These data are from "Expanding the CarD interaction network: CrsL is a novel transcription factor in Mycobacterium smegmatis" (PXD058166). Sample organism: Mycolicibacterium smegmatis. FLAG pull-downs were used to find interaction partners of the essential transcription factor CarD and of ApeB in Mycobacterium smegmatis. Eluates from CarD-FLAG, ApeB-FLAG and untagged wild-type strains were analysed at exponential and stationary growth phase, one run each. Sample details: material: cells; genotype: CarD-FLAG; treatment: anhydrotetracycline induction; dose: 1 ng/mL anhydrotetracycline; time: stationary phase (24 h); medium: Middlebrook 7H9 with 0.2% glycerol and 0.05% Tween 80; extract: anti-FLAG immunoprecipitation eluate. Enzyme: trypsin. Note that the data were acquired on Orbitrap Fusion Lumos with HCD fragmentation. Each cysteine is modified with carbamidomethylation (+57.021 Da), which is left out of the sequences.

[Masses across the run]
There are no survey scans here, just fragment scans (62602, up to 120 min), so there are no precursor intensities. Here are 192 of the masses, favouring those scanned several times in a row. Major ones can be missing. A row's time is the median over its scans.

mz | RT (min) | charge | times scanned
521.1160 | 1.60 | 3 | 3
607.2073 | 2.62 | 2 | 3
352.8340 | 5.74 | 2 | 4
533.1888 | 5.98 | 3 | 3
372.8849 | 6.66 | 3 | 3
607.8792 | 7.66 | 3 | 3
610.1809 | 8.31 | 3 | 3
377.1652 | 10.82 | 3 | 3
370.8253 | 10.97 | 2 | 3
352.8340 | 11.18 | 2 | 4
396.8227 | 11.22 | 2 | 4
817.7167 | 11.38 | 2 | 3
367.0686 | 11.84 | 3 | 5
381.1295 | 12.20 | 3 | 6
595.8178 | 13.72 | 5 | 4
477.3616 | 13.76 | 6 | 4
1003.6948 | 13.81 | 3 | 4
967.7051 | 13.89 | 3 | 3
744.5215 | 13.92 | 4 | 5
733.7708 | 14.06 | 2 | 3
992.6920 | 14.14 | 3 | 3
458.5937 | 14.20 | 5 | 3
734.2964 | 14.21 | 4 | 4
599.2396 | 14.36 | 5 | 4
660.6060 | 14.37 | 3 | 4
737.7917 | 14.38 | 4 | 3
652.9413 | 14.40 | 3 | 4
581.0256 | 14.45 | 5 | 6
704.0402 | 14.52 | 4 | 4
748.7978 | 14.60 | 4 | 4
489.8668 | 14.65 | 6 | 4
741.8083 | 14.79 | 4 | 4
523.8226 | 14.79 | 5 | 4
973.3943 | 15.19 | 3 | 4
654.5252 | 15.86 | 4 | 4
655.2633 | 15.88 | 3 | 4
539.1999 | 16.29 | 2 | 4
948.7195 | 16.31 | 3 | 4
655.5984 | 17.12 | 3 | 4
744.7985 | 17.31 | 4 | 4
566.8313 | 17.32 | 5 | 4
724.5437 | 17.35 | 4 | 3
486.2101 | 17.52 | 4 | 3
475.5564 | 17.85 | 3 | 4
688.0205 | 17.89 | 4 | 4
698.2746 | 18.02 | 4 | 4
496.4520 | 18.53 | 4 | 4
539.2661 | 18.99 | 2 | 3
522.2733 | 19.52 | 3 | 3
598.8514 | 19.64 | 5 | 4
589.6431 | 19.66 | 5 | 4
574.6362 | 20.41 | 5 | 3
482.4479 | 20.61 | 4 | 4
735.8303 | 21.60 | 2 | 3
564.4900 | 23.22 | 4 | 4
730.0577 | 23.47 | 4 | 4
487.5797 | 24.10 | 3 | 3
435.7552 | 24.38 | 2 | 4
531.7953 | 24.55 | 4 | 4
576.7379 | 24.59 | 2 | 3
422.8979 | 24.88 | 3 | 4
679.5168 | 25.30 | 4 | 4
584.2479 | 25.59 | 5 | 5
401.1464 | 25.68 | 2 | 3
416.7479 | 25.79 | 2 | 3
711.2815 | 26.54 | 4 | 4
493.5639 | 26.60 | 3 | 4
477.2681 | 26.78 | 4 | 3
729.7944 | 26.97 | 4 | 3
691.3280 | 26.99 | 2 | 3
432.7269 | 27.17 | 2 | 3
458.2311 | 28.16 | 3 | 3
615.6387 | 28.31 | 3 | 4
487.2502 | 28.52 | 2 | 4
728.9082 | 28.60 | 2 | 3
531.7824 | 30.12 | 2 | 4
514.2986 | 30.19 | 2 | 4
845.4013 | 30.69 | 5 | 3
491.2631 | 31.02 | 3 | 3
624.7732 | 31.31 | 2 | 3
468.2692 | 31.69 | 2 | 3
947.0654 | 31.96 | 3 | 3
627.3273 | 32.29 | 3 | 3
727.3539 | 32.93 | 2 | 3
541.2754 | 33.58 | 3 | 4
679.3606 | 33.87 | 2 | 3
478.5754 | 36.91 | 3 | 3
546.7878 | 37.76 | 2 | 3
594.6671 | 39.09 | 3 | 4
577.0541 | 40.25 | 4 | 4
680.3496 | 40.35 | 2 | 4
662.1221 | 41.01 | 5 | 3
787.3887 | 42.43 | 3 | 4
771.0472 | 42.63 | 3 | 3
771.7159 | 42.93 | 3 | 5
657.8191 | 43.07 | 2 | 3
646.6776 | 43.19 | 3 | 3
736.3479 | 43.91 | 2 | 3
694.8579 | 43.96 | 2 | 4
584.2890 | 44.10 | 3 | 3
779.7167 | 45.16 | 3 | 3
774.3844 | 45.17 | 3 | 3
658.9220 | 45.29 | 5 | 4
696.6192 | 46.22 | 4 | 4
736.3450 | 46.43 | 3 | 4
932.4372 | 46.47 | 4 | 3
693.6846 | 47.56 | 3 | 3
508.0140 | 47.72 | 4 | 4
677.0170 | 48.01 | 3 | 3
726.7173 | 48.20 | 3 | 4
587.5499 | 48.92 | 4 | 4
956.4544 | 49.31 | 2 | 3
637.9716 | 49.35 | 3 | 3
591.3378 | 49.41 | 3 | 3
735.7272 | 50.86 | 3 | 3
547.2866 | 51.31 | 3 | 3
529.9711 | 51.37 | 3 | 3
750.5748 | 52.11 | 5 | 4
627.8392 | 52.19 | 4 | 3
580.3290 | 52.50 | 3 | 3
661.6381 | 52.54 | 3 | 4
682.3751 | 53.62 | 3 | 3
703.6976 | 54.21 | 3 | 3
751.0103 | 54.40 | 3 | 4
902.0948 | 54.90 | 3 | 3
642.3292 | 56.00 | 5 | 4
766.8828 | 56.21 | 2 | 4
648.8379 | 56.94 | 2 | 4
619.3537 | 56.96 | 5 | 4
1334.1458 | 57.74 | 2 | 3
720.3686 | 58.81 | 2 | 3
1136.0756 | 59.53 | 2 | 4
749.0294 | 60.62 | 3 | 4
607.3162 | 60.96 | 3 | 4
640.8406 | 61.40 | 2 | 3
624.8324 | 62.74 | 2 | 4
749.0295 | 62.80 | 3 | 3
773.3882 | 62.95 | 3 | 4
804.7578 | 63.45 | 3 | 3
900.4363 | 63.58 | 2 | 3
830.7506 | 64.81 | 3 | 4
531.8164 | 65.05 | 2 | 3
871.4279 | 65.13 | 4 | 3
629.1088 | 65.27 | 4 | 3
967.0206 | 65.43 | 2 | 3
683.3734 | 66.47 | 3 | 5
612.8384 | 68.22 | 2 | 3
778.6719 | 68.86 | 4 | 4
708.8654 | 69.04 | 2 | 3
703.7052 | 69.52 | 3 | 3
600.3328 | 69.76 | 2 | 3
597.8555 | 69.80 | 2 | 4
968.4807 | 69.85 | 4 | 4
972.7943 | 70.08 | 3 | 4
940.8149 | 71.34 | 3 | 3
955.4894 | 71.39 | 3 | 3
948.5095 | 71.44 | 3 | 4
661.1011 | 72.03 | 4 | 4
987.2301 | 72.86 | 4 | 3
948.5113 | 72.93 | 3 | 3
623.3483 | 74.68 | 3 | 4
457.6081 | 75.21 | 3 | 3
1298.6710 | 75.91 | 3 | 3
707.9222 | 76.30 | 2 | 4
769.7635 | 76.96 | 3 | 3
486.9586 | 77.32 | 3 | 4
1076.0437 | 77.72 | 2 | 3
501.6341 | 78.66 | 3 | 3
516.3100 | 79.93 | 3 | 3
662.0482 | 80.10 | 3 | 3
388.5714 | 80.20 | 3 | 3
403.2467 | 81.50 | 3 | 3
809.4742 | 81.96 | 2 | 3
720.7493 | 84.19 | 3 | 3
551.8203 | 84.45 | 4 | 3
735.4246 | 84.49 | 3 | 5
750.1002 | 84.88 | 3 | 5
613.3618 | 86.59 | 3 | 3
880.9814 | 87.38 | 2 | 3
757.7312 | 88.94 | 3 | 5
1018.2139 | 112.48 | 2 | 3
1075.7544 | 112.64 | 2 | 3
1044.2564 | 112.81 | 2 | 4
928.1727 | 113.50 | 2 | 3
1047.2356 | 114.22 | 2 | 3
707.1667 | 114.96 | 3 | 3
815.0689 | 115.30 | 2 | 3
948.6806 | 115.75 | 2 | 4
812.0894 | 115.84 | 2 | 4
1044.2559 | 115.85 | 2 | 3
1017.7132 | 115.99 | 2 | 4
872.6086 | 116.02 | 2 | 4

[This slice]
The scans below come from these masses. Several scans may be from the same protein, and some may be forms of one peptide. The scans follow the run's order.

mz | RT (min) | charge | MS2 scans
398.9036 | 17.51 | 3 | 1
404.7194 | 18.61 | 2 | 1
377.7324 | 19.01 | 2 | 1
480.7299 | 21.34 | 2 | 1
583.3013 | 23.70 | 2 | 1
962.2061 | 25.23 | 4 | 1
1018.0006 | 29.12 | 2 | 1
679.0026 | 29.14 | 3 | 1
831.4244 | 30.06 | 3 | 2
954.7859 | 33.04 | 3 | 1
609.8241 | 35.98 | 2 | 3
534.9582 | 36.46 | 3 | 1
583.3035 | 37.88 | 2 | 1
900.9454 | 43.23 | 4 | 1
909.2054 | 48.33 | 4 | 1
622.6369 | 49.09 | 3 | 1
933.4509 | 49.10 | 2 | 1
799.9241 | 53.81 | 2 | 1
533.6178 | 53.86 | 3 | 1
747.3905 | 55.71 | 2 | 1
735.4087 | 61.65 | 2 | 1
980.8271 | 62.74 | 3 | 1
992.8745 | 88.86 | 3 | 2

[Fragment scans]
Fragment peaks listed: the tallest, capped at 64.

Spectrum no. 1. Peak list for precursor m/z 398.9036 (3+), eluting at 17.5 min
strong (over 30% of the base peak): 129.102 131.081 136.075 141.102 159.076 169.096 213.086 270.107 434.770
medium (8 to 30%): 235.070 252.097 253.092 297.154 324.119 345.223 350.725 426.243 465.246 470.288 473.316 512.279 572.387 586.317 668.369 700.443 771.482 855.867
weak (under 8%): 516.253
Possible peptides:
1. SAPAPAGAVKIGR (99%)
Protein: Conserved transmembrane ATP-binding protein ABC transporter (MSMEI_1603, I7G4H0)
Fragment ions: 345.223 y3, 473.316 y4, 572.387 y5, 700.443 y7, 350.725 y7^2+, 771.482 y8, 434.770 y9^2+, 470.288 y10^2+, 159.076 b2, 131.081 a2, 297.154 int APAG, 465.246 int PAPAGA

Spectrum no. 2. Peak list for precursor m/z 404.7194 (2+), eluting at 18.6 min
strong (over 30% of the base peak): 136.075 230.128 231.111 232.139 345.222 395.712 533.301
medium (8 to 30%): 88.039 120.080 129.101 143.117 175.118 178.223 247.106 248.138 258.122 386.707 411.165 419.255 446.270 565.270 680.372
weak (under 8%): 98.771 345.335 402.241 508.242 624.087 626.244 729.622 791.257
Possible peptides:
1. QFSTIGR (99%)
Protein: Conserved transmembrane ATP-binding protein ABC transporter (MSMEI_1603, I7G4H0)
Fragment ions: 175.118 y1, 232.139 y2, 345.222 y3, 446.270 y4, 533.301 y5, 680.372 y6, 258.122 b2-18, 248.138 a2, 395.712 precursor-18^2+, 120.080 immonium F

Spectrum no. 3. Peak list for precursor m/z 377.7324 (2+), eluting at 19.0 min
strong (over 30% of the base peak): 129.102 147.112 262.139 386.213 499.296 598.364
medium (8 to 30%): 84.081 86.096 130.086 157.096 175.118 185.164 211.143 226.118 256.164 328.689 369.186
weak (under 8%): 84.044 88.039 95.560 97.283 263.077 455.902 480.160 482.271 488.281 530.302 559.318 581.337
Possible peptides:
1. GVVIPNR (90%)
Protein: Conserved transmembrane ATP-binding protein ABC transporter (MSMEI_1603, I7G4H0)
Fragment ions: 175.118 y1, 386.213 y3, 499.296 y4, 598.364 y5, 157.096 b2, 256.164 b3, 369.186 y3-17, 482.271 y4-17, 581.337 y5-17, 129.102 a2, 211.143 int IP, 86.096 immonium L/I

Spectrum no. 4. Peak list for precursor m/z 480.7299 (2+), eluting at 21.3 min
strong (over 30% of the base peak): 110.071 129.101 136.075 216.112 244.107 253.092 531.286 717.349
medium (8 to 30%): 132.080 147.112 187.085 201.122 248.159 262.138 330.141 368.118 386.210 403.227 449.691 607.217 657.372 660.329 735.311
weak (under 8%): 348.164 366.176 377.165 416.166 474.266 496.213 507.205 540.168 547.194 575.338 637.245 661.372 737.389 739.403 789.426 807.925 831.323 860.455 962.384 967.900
Possible peptides:
1. GWGEGAVER (99%)
Protein: Conserved transmembrane ATP-binding protein ABC transporter (MSMEI_1603, I7G4H0)
Fragment ions: 403.227 y3, 474.266 y4, 531.286 y5, 660.329 y6, 717.349 y7, 244.107 b2, 216.112 a2

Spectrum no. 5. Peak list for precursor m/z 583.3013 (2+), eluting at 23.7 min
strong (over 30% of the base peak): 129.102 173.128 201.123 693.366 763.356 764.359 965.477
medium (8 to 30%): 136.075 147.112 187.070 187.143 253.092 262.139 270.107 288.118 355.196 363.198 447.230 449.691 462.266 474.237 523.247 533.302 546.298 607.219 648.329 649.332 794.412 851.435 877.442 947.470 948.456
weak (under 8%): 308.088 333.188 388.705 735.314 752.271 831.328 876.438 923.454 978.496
Possible peptides:
1. SINGTFVNGTR (99%)
Protein: Conserved transmembrane ATP-binding protein ABC transporter (MSMEI_1603, I7G4H0)
Fragment ions: 333.188 y3, 447.230 y4, 546.298 y5, 693.366 y6, 794.412 y7, 851.435 y8, 965.477 y9, 201.123 b2, 388.705 y7-18^2+, 947.470 y9-18, 948.456 y9-17, 474.237 y9-18^2+, 173.128 a2
Probable co-eluting peptide: ADTLDDAVTSR, 2+, precursor 582.28. Ions: 187.070 b2, 288.118 b3, 363.198 y3, 462.266 y4, 533.302 y5, 648.329 y6, 763.356 y7, 876.438 y8

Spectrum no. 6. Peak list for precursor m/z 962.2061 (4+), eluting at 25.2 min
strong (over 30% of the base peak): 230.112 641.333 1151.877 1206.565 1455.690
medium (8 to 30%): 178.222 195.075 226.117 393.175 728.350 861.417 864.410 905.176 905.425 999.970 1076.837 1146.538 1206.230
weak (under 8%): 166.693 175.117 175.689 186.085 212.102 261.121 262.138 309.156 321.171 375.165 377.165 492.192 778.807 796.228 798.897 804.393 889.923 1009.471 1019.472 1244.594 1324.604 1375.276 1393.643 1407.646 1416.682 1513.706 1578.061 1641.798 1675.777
Possible peptides:
1. TQYPQTTGTQQRYPSAPQHGYPNGPQTGYPSGPQR (90%)
Protein: Conserved transmembrane ATP-binding protein ABC transporter (MSMEI_1603, I7G4H0)
Fragment ions: 175.117 y1, 641.333 y6, 321.171 y6^2+, 804.393 y7, 861.417 y8, 1244.594 y12, 1455.690 y14, 728.350 y14^2+, 1675.777 y16, 1019.472 y19^2+, 1513.706 y28^2+, 1009.471 y28^3+, 1076.837 y30^3+, 1151.877 y32^3+, 1206.230 y33^3+, 230.112 b2, 393.175 b3, 212.102 b2-18, 375.165 b3-18, 226.117 int PQ, 261.121 int YP, 1206.565 y33^3+ 13C

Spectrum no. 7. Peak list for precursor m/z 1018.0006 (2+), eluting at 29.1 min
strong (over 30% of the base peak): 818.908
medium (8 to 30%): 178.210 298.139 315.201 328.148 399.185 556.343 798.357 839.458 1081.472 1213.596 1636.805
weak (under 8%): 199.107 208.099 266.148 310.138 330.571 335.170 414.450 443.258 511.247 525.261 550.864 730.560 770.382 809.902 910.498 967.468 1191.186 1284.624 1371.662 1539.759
Possible peptides:
1. TPEAPPASASSEAPADLGAPAK (99%)
Protein: Conserved transmembrane ATP-binding protein ABC transporter (MSMEI_1603, I7G4H0)
Fragment ions: 315.201 y3, 443.258 y5, 556.343 y6, 839.458 y9, 910.498 y10, 1213.596 y13, 1284.624 y14, 1371.662 y15, 1539.759 y17, 770.382 y17^2+, 1636.805 y18, 818.908 y18^2+, 967.468 y21^2+, 199.107 b2, 328.148 b3, 399.185 b4, 809.902 y18-18^2+, 310.138 b3-18, 266.148 int APP, 298.139 int PEA, 511.247 int PPASAS, 525.261 int PADLGA

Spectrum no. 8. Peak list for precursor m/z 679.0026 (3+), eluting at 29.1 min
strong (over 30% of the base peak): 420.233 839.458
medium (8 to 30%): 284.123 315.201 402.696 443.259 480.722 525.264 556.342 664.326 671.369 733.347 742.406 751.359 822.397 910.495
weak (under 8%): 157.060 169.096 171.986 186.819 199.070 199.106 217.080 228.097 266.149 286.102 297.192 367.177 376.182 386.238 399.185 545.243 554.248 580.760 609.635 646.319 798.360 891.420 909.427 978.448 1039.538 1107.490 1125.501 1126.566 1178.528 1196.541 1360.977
The same neutral mass as scan 7, at another charge and at about the same time. Recurring here: scan 7's b2, b4, y3, y5, y6, y9 and y10.
Possible peptides:
1. TPEAPPASASSEAPADLGAPAK (95%)
2. PTEAPPASASSEAPADLGAPAK (5%)
These differ by one swap of neighbours.
Protein: Conserved transmembrane ATP-binding protein ABC transporter (MSMEI_1603, I7G4H0)
Fragment ions, assuming the first: 315.201 y3, 386.238 y4, 443.259 y5, 556.342 y6, 671.369 y7, 742.406 y8, 839.458 y9, 420.233 y9^2+, 910.495 y10, 1039.538 y11, 1126.566 y12, 199.106 b2, 399.185 b4, 664.326 b7, 751.359 b8, 822.397 b9, 909.427 b10, 1125.501 b12, 1196.541 b13, 297.192 y3-18, 646.319 b7-18, 733.347 b8-18, 891.420 b10-18, 978.448 b11-18, 1107.490 b12-18, 1178.528 b13-18, 169.096 int AP, 199.070 int SE-18, 217.080 int SE, 266.149 int APP, 284.123 int PAD, 525.264 int PADLGA

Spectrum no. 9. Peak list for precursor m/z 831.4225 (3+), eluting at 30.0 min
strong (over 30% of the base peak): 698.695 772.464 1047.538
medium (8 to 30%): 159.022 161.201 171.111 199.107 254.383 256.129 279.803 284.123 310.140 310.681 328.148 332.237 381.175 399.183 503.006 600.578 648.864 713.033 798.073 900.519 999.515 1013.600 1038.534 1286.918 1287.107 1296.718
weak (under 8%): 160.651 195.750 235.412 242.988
Against scan 7, the neutral mass is about 457.26 Da heavier. Recurring here: scan 7's b2, b3 and b4. Shifted by that mass, divided by the ion's charge: scan 7's y3 to 772.464 (y7 here), y5 to 900.519 (y9 here), y6 to 1013.600 (y10 here), y9 to 1296.718 (y13 here), y18^2+ to 1047.538 (y22^2+ here).
Possible peptides:
1. TPEAPPASASSEAPADLGAPAKTSLR (90%)
Protein: Conserved transmembrane ATP-binding protein ABC transporter (MSMEI_1603, I7G4H0)
Fragment ions: 772.464 y7, 900.519 y9, 1013.600 y10, 1296.718 y13, 648.864 y13^2+, 1047.538 y22^2+, 199.107 b2, 328.148 b3, 399.183 b4, 1038.534 y22-18^2+, 310.140 b3-18, 381.175 b4-18, 171.111 a2, 256.129 int PAS, 284.123 int PAD

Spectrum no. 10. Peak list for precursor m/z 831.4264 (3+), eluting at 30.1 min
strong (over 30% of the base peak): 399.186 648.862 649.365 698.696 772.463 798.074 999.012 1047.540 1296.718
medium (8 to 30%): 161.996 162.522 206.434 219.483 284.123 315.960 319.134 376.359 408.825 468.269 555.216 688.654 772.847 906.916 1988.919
The same precursor as scan 9 and at about the same time. Shared peaks include that scan's b4, y7, y13, y13^2+ and y22^2+.
Possible peptides:
1. TPEAPPASASSEAPADLGAPAKTSLR (60%)
2. other (40%)
Protein: Conserved transmembrane ATP-binding protein ABC transporter (MSMEI_1603, I7G4H0), if the peptide is right
Fragment ions: 772.463 y7, 1296.718 y13, 648.862 y13^2+, 999.012 y21^2+, 1047.540 y22^2+, 399.186 b4, 284.123 int PAD, 649.365 y13^2+ 13C

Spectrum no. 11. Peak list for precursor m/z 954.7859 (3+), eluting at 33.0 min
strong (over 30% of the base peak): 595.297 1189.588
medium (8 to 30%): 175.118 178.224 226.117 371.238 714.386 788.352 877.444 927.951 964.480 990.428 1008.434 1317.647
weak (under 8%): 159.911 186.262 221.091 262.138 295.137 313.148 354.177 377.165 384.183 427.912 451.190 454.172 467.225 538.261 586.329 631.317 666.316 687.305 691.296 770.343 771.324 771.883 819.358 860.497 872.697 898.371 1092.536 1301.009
Possible peptides:
1. GYPSGPQTGYPTNGPAGAPQSYQSQPVR (99%)
Protein: Conserved transmembrane ATP-binding protein ABC transporter (MSMEI_1603, I7G4H0)
Fragment ions: 175.118 y1, 371.238 y3, 586.329 y5, 714.386 y6, 877.444 y7, 964.480 y8, 1092.536 y9, 1189.588 y10, 595.297 y10^2+, 1317.647 y12, 771.883 y15^2+, 927.951 y18^2+, 221.091 b2, 687.305 b7, 788.352 b8, 1008.434 b10, 538.261 y9-17^2+, 770.343 b8-18, 771.324 b8-17, 990.428 b10-18, 226.117 int PQ, 295.137 int PTN-18, 313.148 int PTN, 354.177 int GAPQ, 384.183 int GPQT, 467.225 int PSGPQ, 691.296 int PQSYQS

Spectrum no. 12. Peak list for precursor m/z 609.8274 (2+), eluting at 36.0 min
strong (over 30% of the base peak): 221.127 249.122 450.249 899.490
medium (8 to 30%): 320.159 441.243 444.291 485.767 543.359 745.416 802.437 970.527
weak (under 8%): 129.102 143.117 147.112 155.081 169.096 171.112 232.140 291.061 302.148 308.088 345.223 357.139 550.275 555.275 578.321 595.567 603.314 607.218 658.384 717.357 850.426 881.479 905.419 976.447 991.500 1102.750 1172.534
Possible peptides:
1. TFAPGSDVVIGR (99%)
Protein: Conserved transmembrane ATP-binding protein ABC transporter (MSMEI_1603, I7G4H0)
Fragment ions: 232.140 y2, 345.223 y3, 444.291 y4, 543.359 y5, 658.384 y6, 745.416 y7, 802.437 y8, 899.490 y9, 450.249 y9^2+, 970.527 y10, 485.767 y10^2+, 249.122 b2, 320.159 b3, 881.479 y9-18, 441.243 y9-18^2+, 302.148 b3-18, 221.127 a2, 143.117 int IG-28, 155.081 int PG, 169.096 int AP, 171.112 int IG, 357.139 int PGSD, 555.275 int PGSDVV

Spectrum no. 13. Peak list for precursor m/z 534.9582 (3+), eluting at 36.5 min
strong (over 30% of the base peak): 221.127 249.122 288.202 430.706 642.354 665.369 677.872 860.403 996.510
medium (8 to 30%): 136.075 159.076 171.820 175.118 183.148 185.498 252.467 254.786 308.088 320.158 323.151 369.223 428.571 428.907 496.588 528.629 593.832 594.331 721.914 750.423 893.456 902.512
Against scan 12, the neutral mass is about 384.21 Da heavier. The peaks in common include scan 12's b2 and b3. Shifted by that mass, divided by the ion's charge: that scan's y9^2+ to 642.354 (y12^2+ here), y10^2+ to 677.872 (y13^2+ here).
Possible peptides:
1. TFAPGSDVVIGRDLR (90%)
Protein: Conserved transmembrane ATP-binding protein ABC transporter (MSMEI_1603, I7G4H0)
Fragment ions: 175.118 y1, 288.202 y2, 593.832 y11^2+, 642.354 y12^2+, 428.571 y12^3+, 677.872 y13^2+, 249.122 b2, 320.158 b3, 221.127 a2, 428.907 y12^3+ 13C, 594.331 y11^2+ 13C

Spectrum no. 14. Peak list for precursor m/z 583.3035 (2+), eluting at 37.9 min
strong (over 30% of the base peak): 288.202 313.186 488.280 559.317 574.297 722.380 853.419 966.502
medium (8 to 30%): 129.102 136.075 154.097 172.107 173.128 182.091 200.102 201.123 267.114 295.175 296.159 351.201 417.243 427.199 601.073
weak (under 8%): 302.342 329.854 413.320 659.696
Possible peptides:
1. QALMYAAELR (99%)
Protein: Conserved transmembrane ATP-binding protein ABC transporter (MSMEI_1603, I7G4H0)
Fragment ions: 288.202 y2, 417.243 y3, 488.280 y4, 559.317 y5, 722.380 y6, 853.419 y7, 966.502 y8, 200.102 b2, 313.186 b3, 182.091 b2-18, 295.175 b3-18, 296.159 b3-17, 427.199 b4-17, 172.107 a2, 574.297 precursor-18^2+, 136.075 immonium Y

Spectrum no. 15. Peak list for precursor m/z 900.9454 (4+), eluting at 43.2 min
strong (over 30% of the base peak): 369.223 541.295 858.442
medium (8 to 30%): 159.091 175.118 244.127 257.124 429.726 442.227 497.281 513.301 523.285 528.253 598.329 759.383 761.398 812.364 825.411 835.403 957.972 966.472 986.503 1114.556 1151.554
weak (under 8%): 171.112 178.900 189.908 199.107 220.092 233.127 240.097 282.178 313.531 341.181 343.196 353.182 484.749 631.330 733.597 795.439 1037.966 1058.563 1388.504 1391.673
Possible peptides:
1. TPTAAVPVAGHTGTSWPTQAPTGGGWQQPYTQPPR (90%)
Protein: Conserved transmembrane ATP-binding protein ABC transporter (MSMEI_1603, I7G4H0)
Fragment ions: 175.118 y1, 369.223 y3, 497.281 y4, 598.329 y5, 761.398 y6, 858.442 y7, 429.726 y7^2+, 986.503 y8, 1114.556 y9, 835.403 y15^2+, 199.107 b2, 442.227 b5, 541.295 b6, 631.330 b14^2+, 966.472 b20^2+, 484.749 y8-18^2+, 353.182 b4-18, 523.285 b6-18, 957.972 b20-17^2+, 171.112 a2, 513.301 a6, 244.127 int TAA, 257.124 int QQ, 341.181 int PTAA, 343.196 int TAAV, 159.091 immonium W

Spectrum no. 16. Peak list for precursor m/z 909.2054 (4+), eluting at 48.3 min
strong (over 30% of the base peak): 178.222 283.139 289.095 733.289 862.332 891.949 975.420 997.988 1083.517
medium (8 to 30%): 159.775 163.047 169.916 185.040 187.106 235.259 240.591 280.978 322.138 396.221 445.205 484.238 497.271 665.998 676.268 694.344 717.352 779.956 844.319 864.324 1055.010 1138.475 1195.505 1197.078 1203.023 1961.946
Possible peptides:
1. VSSVDLQDGQVLNIGNPDGPQLSFEVGRHQGSAGR (60%)
2. other (40%)
Protein: Conserved transmembrane ATP-binding protein ABC transporter (MSMEI_1603, I7G4H0), if the peptide is right
Fragment ions: 694.344 y13^2+, 891.949 y17^2+, 997.988 y19^2+, 1055.010 y20^2+, 1083.517 y21^2+, 1197.078 y23^2+, 187.106 b2, 283.139 int GPQ, 396.221 int GPQL

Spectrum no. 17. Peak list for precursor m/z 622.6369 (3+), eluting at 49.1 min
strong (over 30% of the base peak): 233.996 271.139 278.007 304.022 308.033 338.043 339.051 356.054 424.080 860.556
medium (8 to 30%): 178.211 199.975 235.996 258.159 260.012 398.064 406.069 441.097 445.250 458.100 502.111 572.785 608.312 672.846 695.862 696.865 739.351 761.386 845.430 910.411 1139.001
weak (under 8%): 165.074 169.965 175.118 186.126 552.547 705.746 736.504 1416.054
Possible peptides:
1. WVAIDNGSLNGMYVNGR (90%)
Protein: Conserved transmembrane ATP-binding protein ABC transporter (MSMEI_1603, I7G4H0)
Fragment ions: 175.118 y1, 445.250 y4, 608.312 y5, 739.351 y6, 910.411 y8, 258.159 a2

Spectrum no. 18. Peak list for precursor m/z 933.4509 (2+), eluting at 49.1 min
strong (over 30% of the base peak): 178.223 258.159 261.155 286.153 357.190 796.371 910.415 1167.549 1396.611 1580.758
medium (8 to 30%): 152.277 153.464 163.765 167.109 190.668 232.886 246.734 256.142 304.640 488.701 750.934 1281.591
Possible peptides:
1. WVAIDNGSLNGMYVNGR (90%)
Protein: Conserved transmembrane ATP-binding protein ABC transporter (MSMEI_1603, I7G4H0)
Fragment ions: 796.371 y7, 910.415 y8, 1167.549 y11, 1281.591 y12, 1396.611 y13, 286.153 b2, 357.190 b3, 258.159 a2

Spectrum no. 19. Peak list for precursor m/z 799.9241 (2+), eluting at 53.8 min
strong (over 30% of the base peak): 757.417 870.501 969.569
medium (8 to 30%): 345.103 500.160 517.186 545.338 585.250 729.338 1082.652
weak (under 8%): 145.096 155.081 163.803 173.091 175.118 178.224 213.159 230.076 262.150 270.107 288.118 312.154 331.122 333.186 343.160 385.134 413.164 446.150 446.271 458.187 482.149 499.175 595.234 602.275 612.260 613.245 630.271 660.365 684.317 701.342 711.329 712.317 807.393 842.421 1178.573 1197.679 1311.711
Possible peptides:
1. ATDNDIVIPDVLASR (99%)
Protein: Conserved transmembrane ATP-binding protein ABC transporter (MSMEI_1603, I7G4H0)
Fragment ions: 175.118 y1, 262.150 y2, 333.186 y3, 446.271 y4, 545.338 y5, 660.365 y6, 757.417 y7, 870.501 y8, 969.569 y9, 1082.652 y10, 1197.679 y11, 1311.711 y12, 173.091 b2, 288.118 b3, 517.186 b5, 630.271 b6, 729.338 b7, 842.421 b8, 155.081 b2-18, 270.107 b3-18, 385.134 b4-17, 499.175 b5-18, 500.160 b5-17, 612.260 b6-18, 613.245 b6-17, 711.329 b7-18, 712.317 b7-17, 145.096 a2, 602.275 a6, 701.342 a7, 213.159 int IV, 230.076 int DN, 312.154 int PDV, 331.122 int TDN, 343.160 int NDI, 345.103 int DND, 446.150 int TDND, 458.187 int DNDI

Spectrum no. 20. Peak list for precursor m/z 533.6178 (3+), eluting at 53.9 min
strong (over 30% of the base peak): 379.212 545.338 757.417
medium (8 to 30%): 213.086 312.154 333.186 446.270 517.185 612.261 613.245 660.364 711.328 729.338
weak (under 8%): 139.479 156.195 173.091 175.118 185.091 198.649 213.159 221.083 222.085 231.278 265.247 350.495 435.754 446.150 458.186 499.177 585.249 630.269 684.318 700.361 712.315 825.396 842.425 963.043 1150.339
The same neutral mass as scan 19, in a different charge state and at about the same time. Shared peaks include scan 19's b7, b8, y1, y3, y4, y5, y6 and y7.
Possible peptides:
1. ATDNDIVIPDVLASR (99%)
Protein: Conserved transmembrane ATP-binding protein ABC transporter (MSMEI_1603, I7G4H0)
Fragment ions: 175.118 y1, 333.186 y3, 446.270 y4, 545.338 y5, 660.364 y6, 757.417 y7, 379.212 y7^2+, 435.754 y8^2+, 173.091 b2, 517.185 b5, 630.269 b6, 729.338 b7, 842.425 b8, 499.177 b5-18, 612.261 b6-18, 613.245 b6-17, 711.328 b7-18, 712.315 b7-17, 825.396 b8-17, 185.091 int PD-28, 213.086 int PD, 213.159 int IV, 312.154 int PDV, 446.150 int TDND, 458.186 int DNDI

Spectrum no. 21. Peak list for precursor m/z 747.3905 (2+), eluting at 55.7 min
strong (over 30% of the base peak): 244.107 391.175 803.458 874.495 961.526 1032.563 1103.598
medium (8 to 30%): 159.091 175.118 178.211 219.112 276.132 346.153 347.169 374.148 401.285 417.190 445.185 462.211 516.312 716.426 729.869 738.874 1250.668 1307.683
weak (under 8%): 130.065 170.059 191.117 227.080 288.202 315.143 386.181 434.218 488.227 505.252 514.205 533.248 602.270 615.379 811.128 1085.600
Possible peptides:
1. WGFAASASTVDLIR (99%)
Protein: Conserved transmembrane ATP-binding protein ABC transporter (MSMEI_1603, I7G4H0)
Fragment ions: 175.118 y1, 288.202 y2, 401.285 y3, 516.312 y4, 615.379 y5, 716.426 y6, 803.458 y7, 874.495 y8, 961.526 y9, 1032.563 y10, 1103.598 y11, 1250.668 y12, 1307.683 y13, 244.107 b2, 391.175 b3, 462.211 b4, 533.248 b5, 602.270 b6-18, 434.218 a4, 505.252 a5, 738.874 precursor-17^2+, 191.117 int FA-28, 219.112 int FA, 276.132 int GFA, 347.169 int GFAA, 159.091 immonium W

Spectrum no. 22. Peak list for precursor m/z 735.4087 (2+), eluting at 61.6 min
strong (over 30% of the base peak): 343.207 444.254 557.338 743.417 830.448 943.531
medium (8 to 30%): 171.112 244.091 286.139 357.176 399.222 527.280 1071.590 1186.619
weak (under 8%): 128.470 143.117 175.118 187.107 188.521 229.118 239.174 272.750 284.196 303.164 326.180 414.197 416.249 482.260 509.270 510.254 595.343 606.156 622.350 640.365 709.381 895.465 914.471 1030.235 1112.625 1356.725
Possible peptides:
1. IGLDQLSWITPAR (99%)
Protein: Conserved transmembrane ATP-binding protein ABC transporter (MSMEI_1603, I7G4H0)
Fragment ions: 175.118 y1, 343.207 y3, 444.254 y4, 557.338 y5, 743.417 y6, 830.448 y7, 943.531 y8, 1071.590 y9, 1186.619 y10, 1356.725 y12, 171.112 b2, 284.196 b3, 399.222 b4, 527.280 b5, 640.365 b6, 326.180 y3-17, 509.270 b5-18, 510.254 b5-17, 622.350 b6-18, 709.381 b7-18, 895.465 b8-18, 143.117 a2, 229.118 int LD, 244.091 int DQ, 286.139 int GLD, 357.176 int LDQ, 414.197 int GLDQ

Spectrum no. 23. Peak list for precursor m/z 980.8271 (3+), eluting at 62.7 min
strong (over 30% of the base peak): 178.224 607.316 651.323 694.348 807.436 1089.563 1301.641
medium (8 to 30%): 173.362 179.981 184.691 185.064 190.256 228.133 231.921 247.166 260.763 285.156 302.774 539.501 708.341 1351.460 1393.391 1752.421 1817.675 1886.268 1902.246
Possible peptides:
1. VSSVDLQDGQVLNIGNPDGPQLSFEVGR (60%)
2. other (40%)
Protein: Conserved transmembrane ATP-binding protein ABC transporter (MSMEI_1603, I7G4H0), if the peptide is right
Fragment ions: 607.316 y5, 694.348 y6, 807.436 y7, 1089.563 y10, 1301.641 y12, 651.323 y12^2+, 708.341 y13^2+, 228.133 int QV, 285.156 int GQV

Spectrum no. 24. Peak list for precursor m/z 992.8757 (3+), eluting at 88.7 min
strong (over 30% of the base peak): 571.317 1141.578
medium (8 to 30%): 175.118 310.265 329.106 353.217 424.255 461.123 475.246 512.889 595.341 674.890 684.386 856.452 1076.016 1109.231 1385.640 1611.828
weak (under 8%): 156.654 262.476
Possible peptides:
1. ASVALELLTGPSLLILDEPTSGLDPALDR (90%)
Protein: Conserved transmembrane ATP-binding protein ABC transporter (MSMEI_1603, I7G4H0)
Fragment ions: 175.118 y1, 856.452 y8, 1141.578 y11, 1385.640 y13, 1611.828 y15, 571.317 b6, 684.386 b7, 424.255 b5-18

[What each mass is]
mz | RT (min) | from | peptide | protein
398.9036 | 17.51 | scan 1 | SAPAPAGAVKIGR | Conserved transmembrane ATP-binding protein ABC transporter (I7G4H0)
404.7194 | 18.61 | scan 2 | QFSTIGR | Conserved transmembrane ATP-binding protein ABC transporter (I7G4H0)
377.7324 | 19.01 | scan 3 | GVVIPNR | Conserved transmembrane ATP-binding protein ABC transporter (I7G4H0)
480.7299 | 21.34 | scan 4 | GWGEGAVER | Conserved transmembrane ATP-binding protein ABC transporter (I7G4H0)
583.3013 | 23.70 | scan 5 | SINGTFVNGTR | Conserved transmembrane ATP-binding protein ABC transporter (I7G4H0)
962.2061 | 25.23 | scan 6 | TQYPQTTGTQQRYPSAPQHGYPNGPQTGYPSGPQR | Conserved transmembrane ATP-binding protein ABC transporter (I7G4H0)
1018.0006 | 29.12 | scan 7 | TPEAPPASASSEAPADLGAPAK | Conserved transmembrane ATP-binding protein ABC transporter (I7G4H0)
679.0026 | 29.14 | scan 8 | TPEAPPASASSEAPADLGAPAK | Conserved transmembrane ATP-binding protein ABC transporter (I7G4H0)
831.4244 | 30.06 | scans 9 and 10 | TPEAPPASASSEAPADLGAPAKTSLR | Conserved transmembrane ATP-binding protein ABC transporter (I7G4H0)
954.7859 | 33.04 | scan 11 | GYPSGPQTGYPTNGPAGAPQSYQSQPVR | Conserved transmembrane ATP-binding protein ABC transporter (I7G4H0)
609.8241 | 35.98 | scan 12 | TFAPGSDVVIGR | Conserved transmembrane ATP-binding protein ABC transporter (I7G4H0)
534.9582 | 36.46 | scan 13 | TFAPGSDVVIGRDLR | Conserved transmembrane ATP-binding protein ABC transporter (I7G4H0)
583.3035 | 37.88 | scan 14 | QALMYAAELR | Conserved transmembrane ATP-binding protein ABC transporter (I7G4H0)
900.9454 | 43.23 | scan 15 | TPTAAVPVAGHTGTSWPTQAPTGGGWQQPYTQPPR | Conserved transmembrane ATP-binding protein ABC transporter (I7G4H0)
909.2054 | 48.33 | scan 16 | VSSVDLQDGQVLNIGNPDGPQLSFEVGRHQGSAGR (uncertain) | Conserved transmembrane ATP-binding protein ABC transporter (I7G4H0), if the peptide is right
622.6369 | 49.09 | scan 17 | WVAIDNGSLNGMYVNGR | Conserved transmembrane ATP-binding protein ABC transporter (I7G4H0)
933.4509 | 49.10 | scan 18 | WVAIDNGSLNGMYVNGR | Conserved transmembrane ATP-binding protein ABC transporter (I7G4H0)
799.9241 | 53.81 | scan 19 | ATDNDIVIPDVLASR | Conserved transmembrane ATP-binding protein ABC transporter (I7G4H0)
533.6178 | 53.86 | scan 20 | ATDNDIVIPDVLASR | Conserved transmembrane ATP-binding protein ABC transporter (I7G4H0)
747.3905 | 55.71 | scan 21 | WGFAASASTVDLIR | Conserved transmembrane ATP-binding protein ABC transporter (I7G4H0)
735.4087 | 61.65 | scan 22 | IGLDQLSWITPAR | Conserved transmembrane ATP-binding protein ABC transporter (I7G4H0)
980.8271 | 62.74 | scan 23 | VSSVDLQDGQVLNIGNPDGPQLSFEVGR (uncertain) | Conserved transmembrane ATP-binding protein ABC transporter (I7G4H0), if the peptide is right
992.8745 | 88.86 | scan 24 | ASVALELLTGPSLLILDEPTSGLDPALDR | Conserved transmembrane ATP-binding protein ABC transporter (I7G4H0)

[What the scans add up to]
- Scans 1, 2, 3, 4, 5, 6, 7, 8, 9, 11, 12, 13, 14, 15, 17, 18, 19, 20, 21, 22 and 24: 18 peptides of Conserved transmembrane ATP-binding protein ABC transporter (MSMEI_1603, I7G4H0). These scans cover residues 22-36, 60-76, 113-210, 255-282, 301-311, 444-453, 495-523, 604-629, 631-637, 757-772 and 829-855 of its 902 residues. Scans 10, 16 and 23 may belong here too.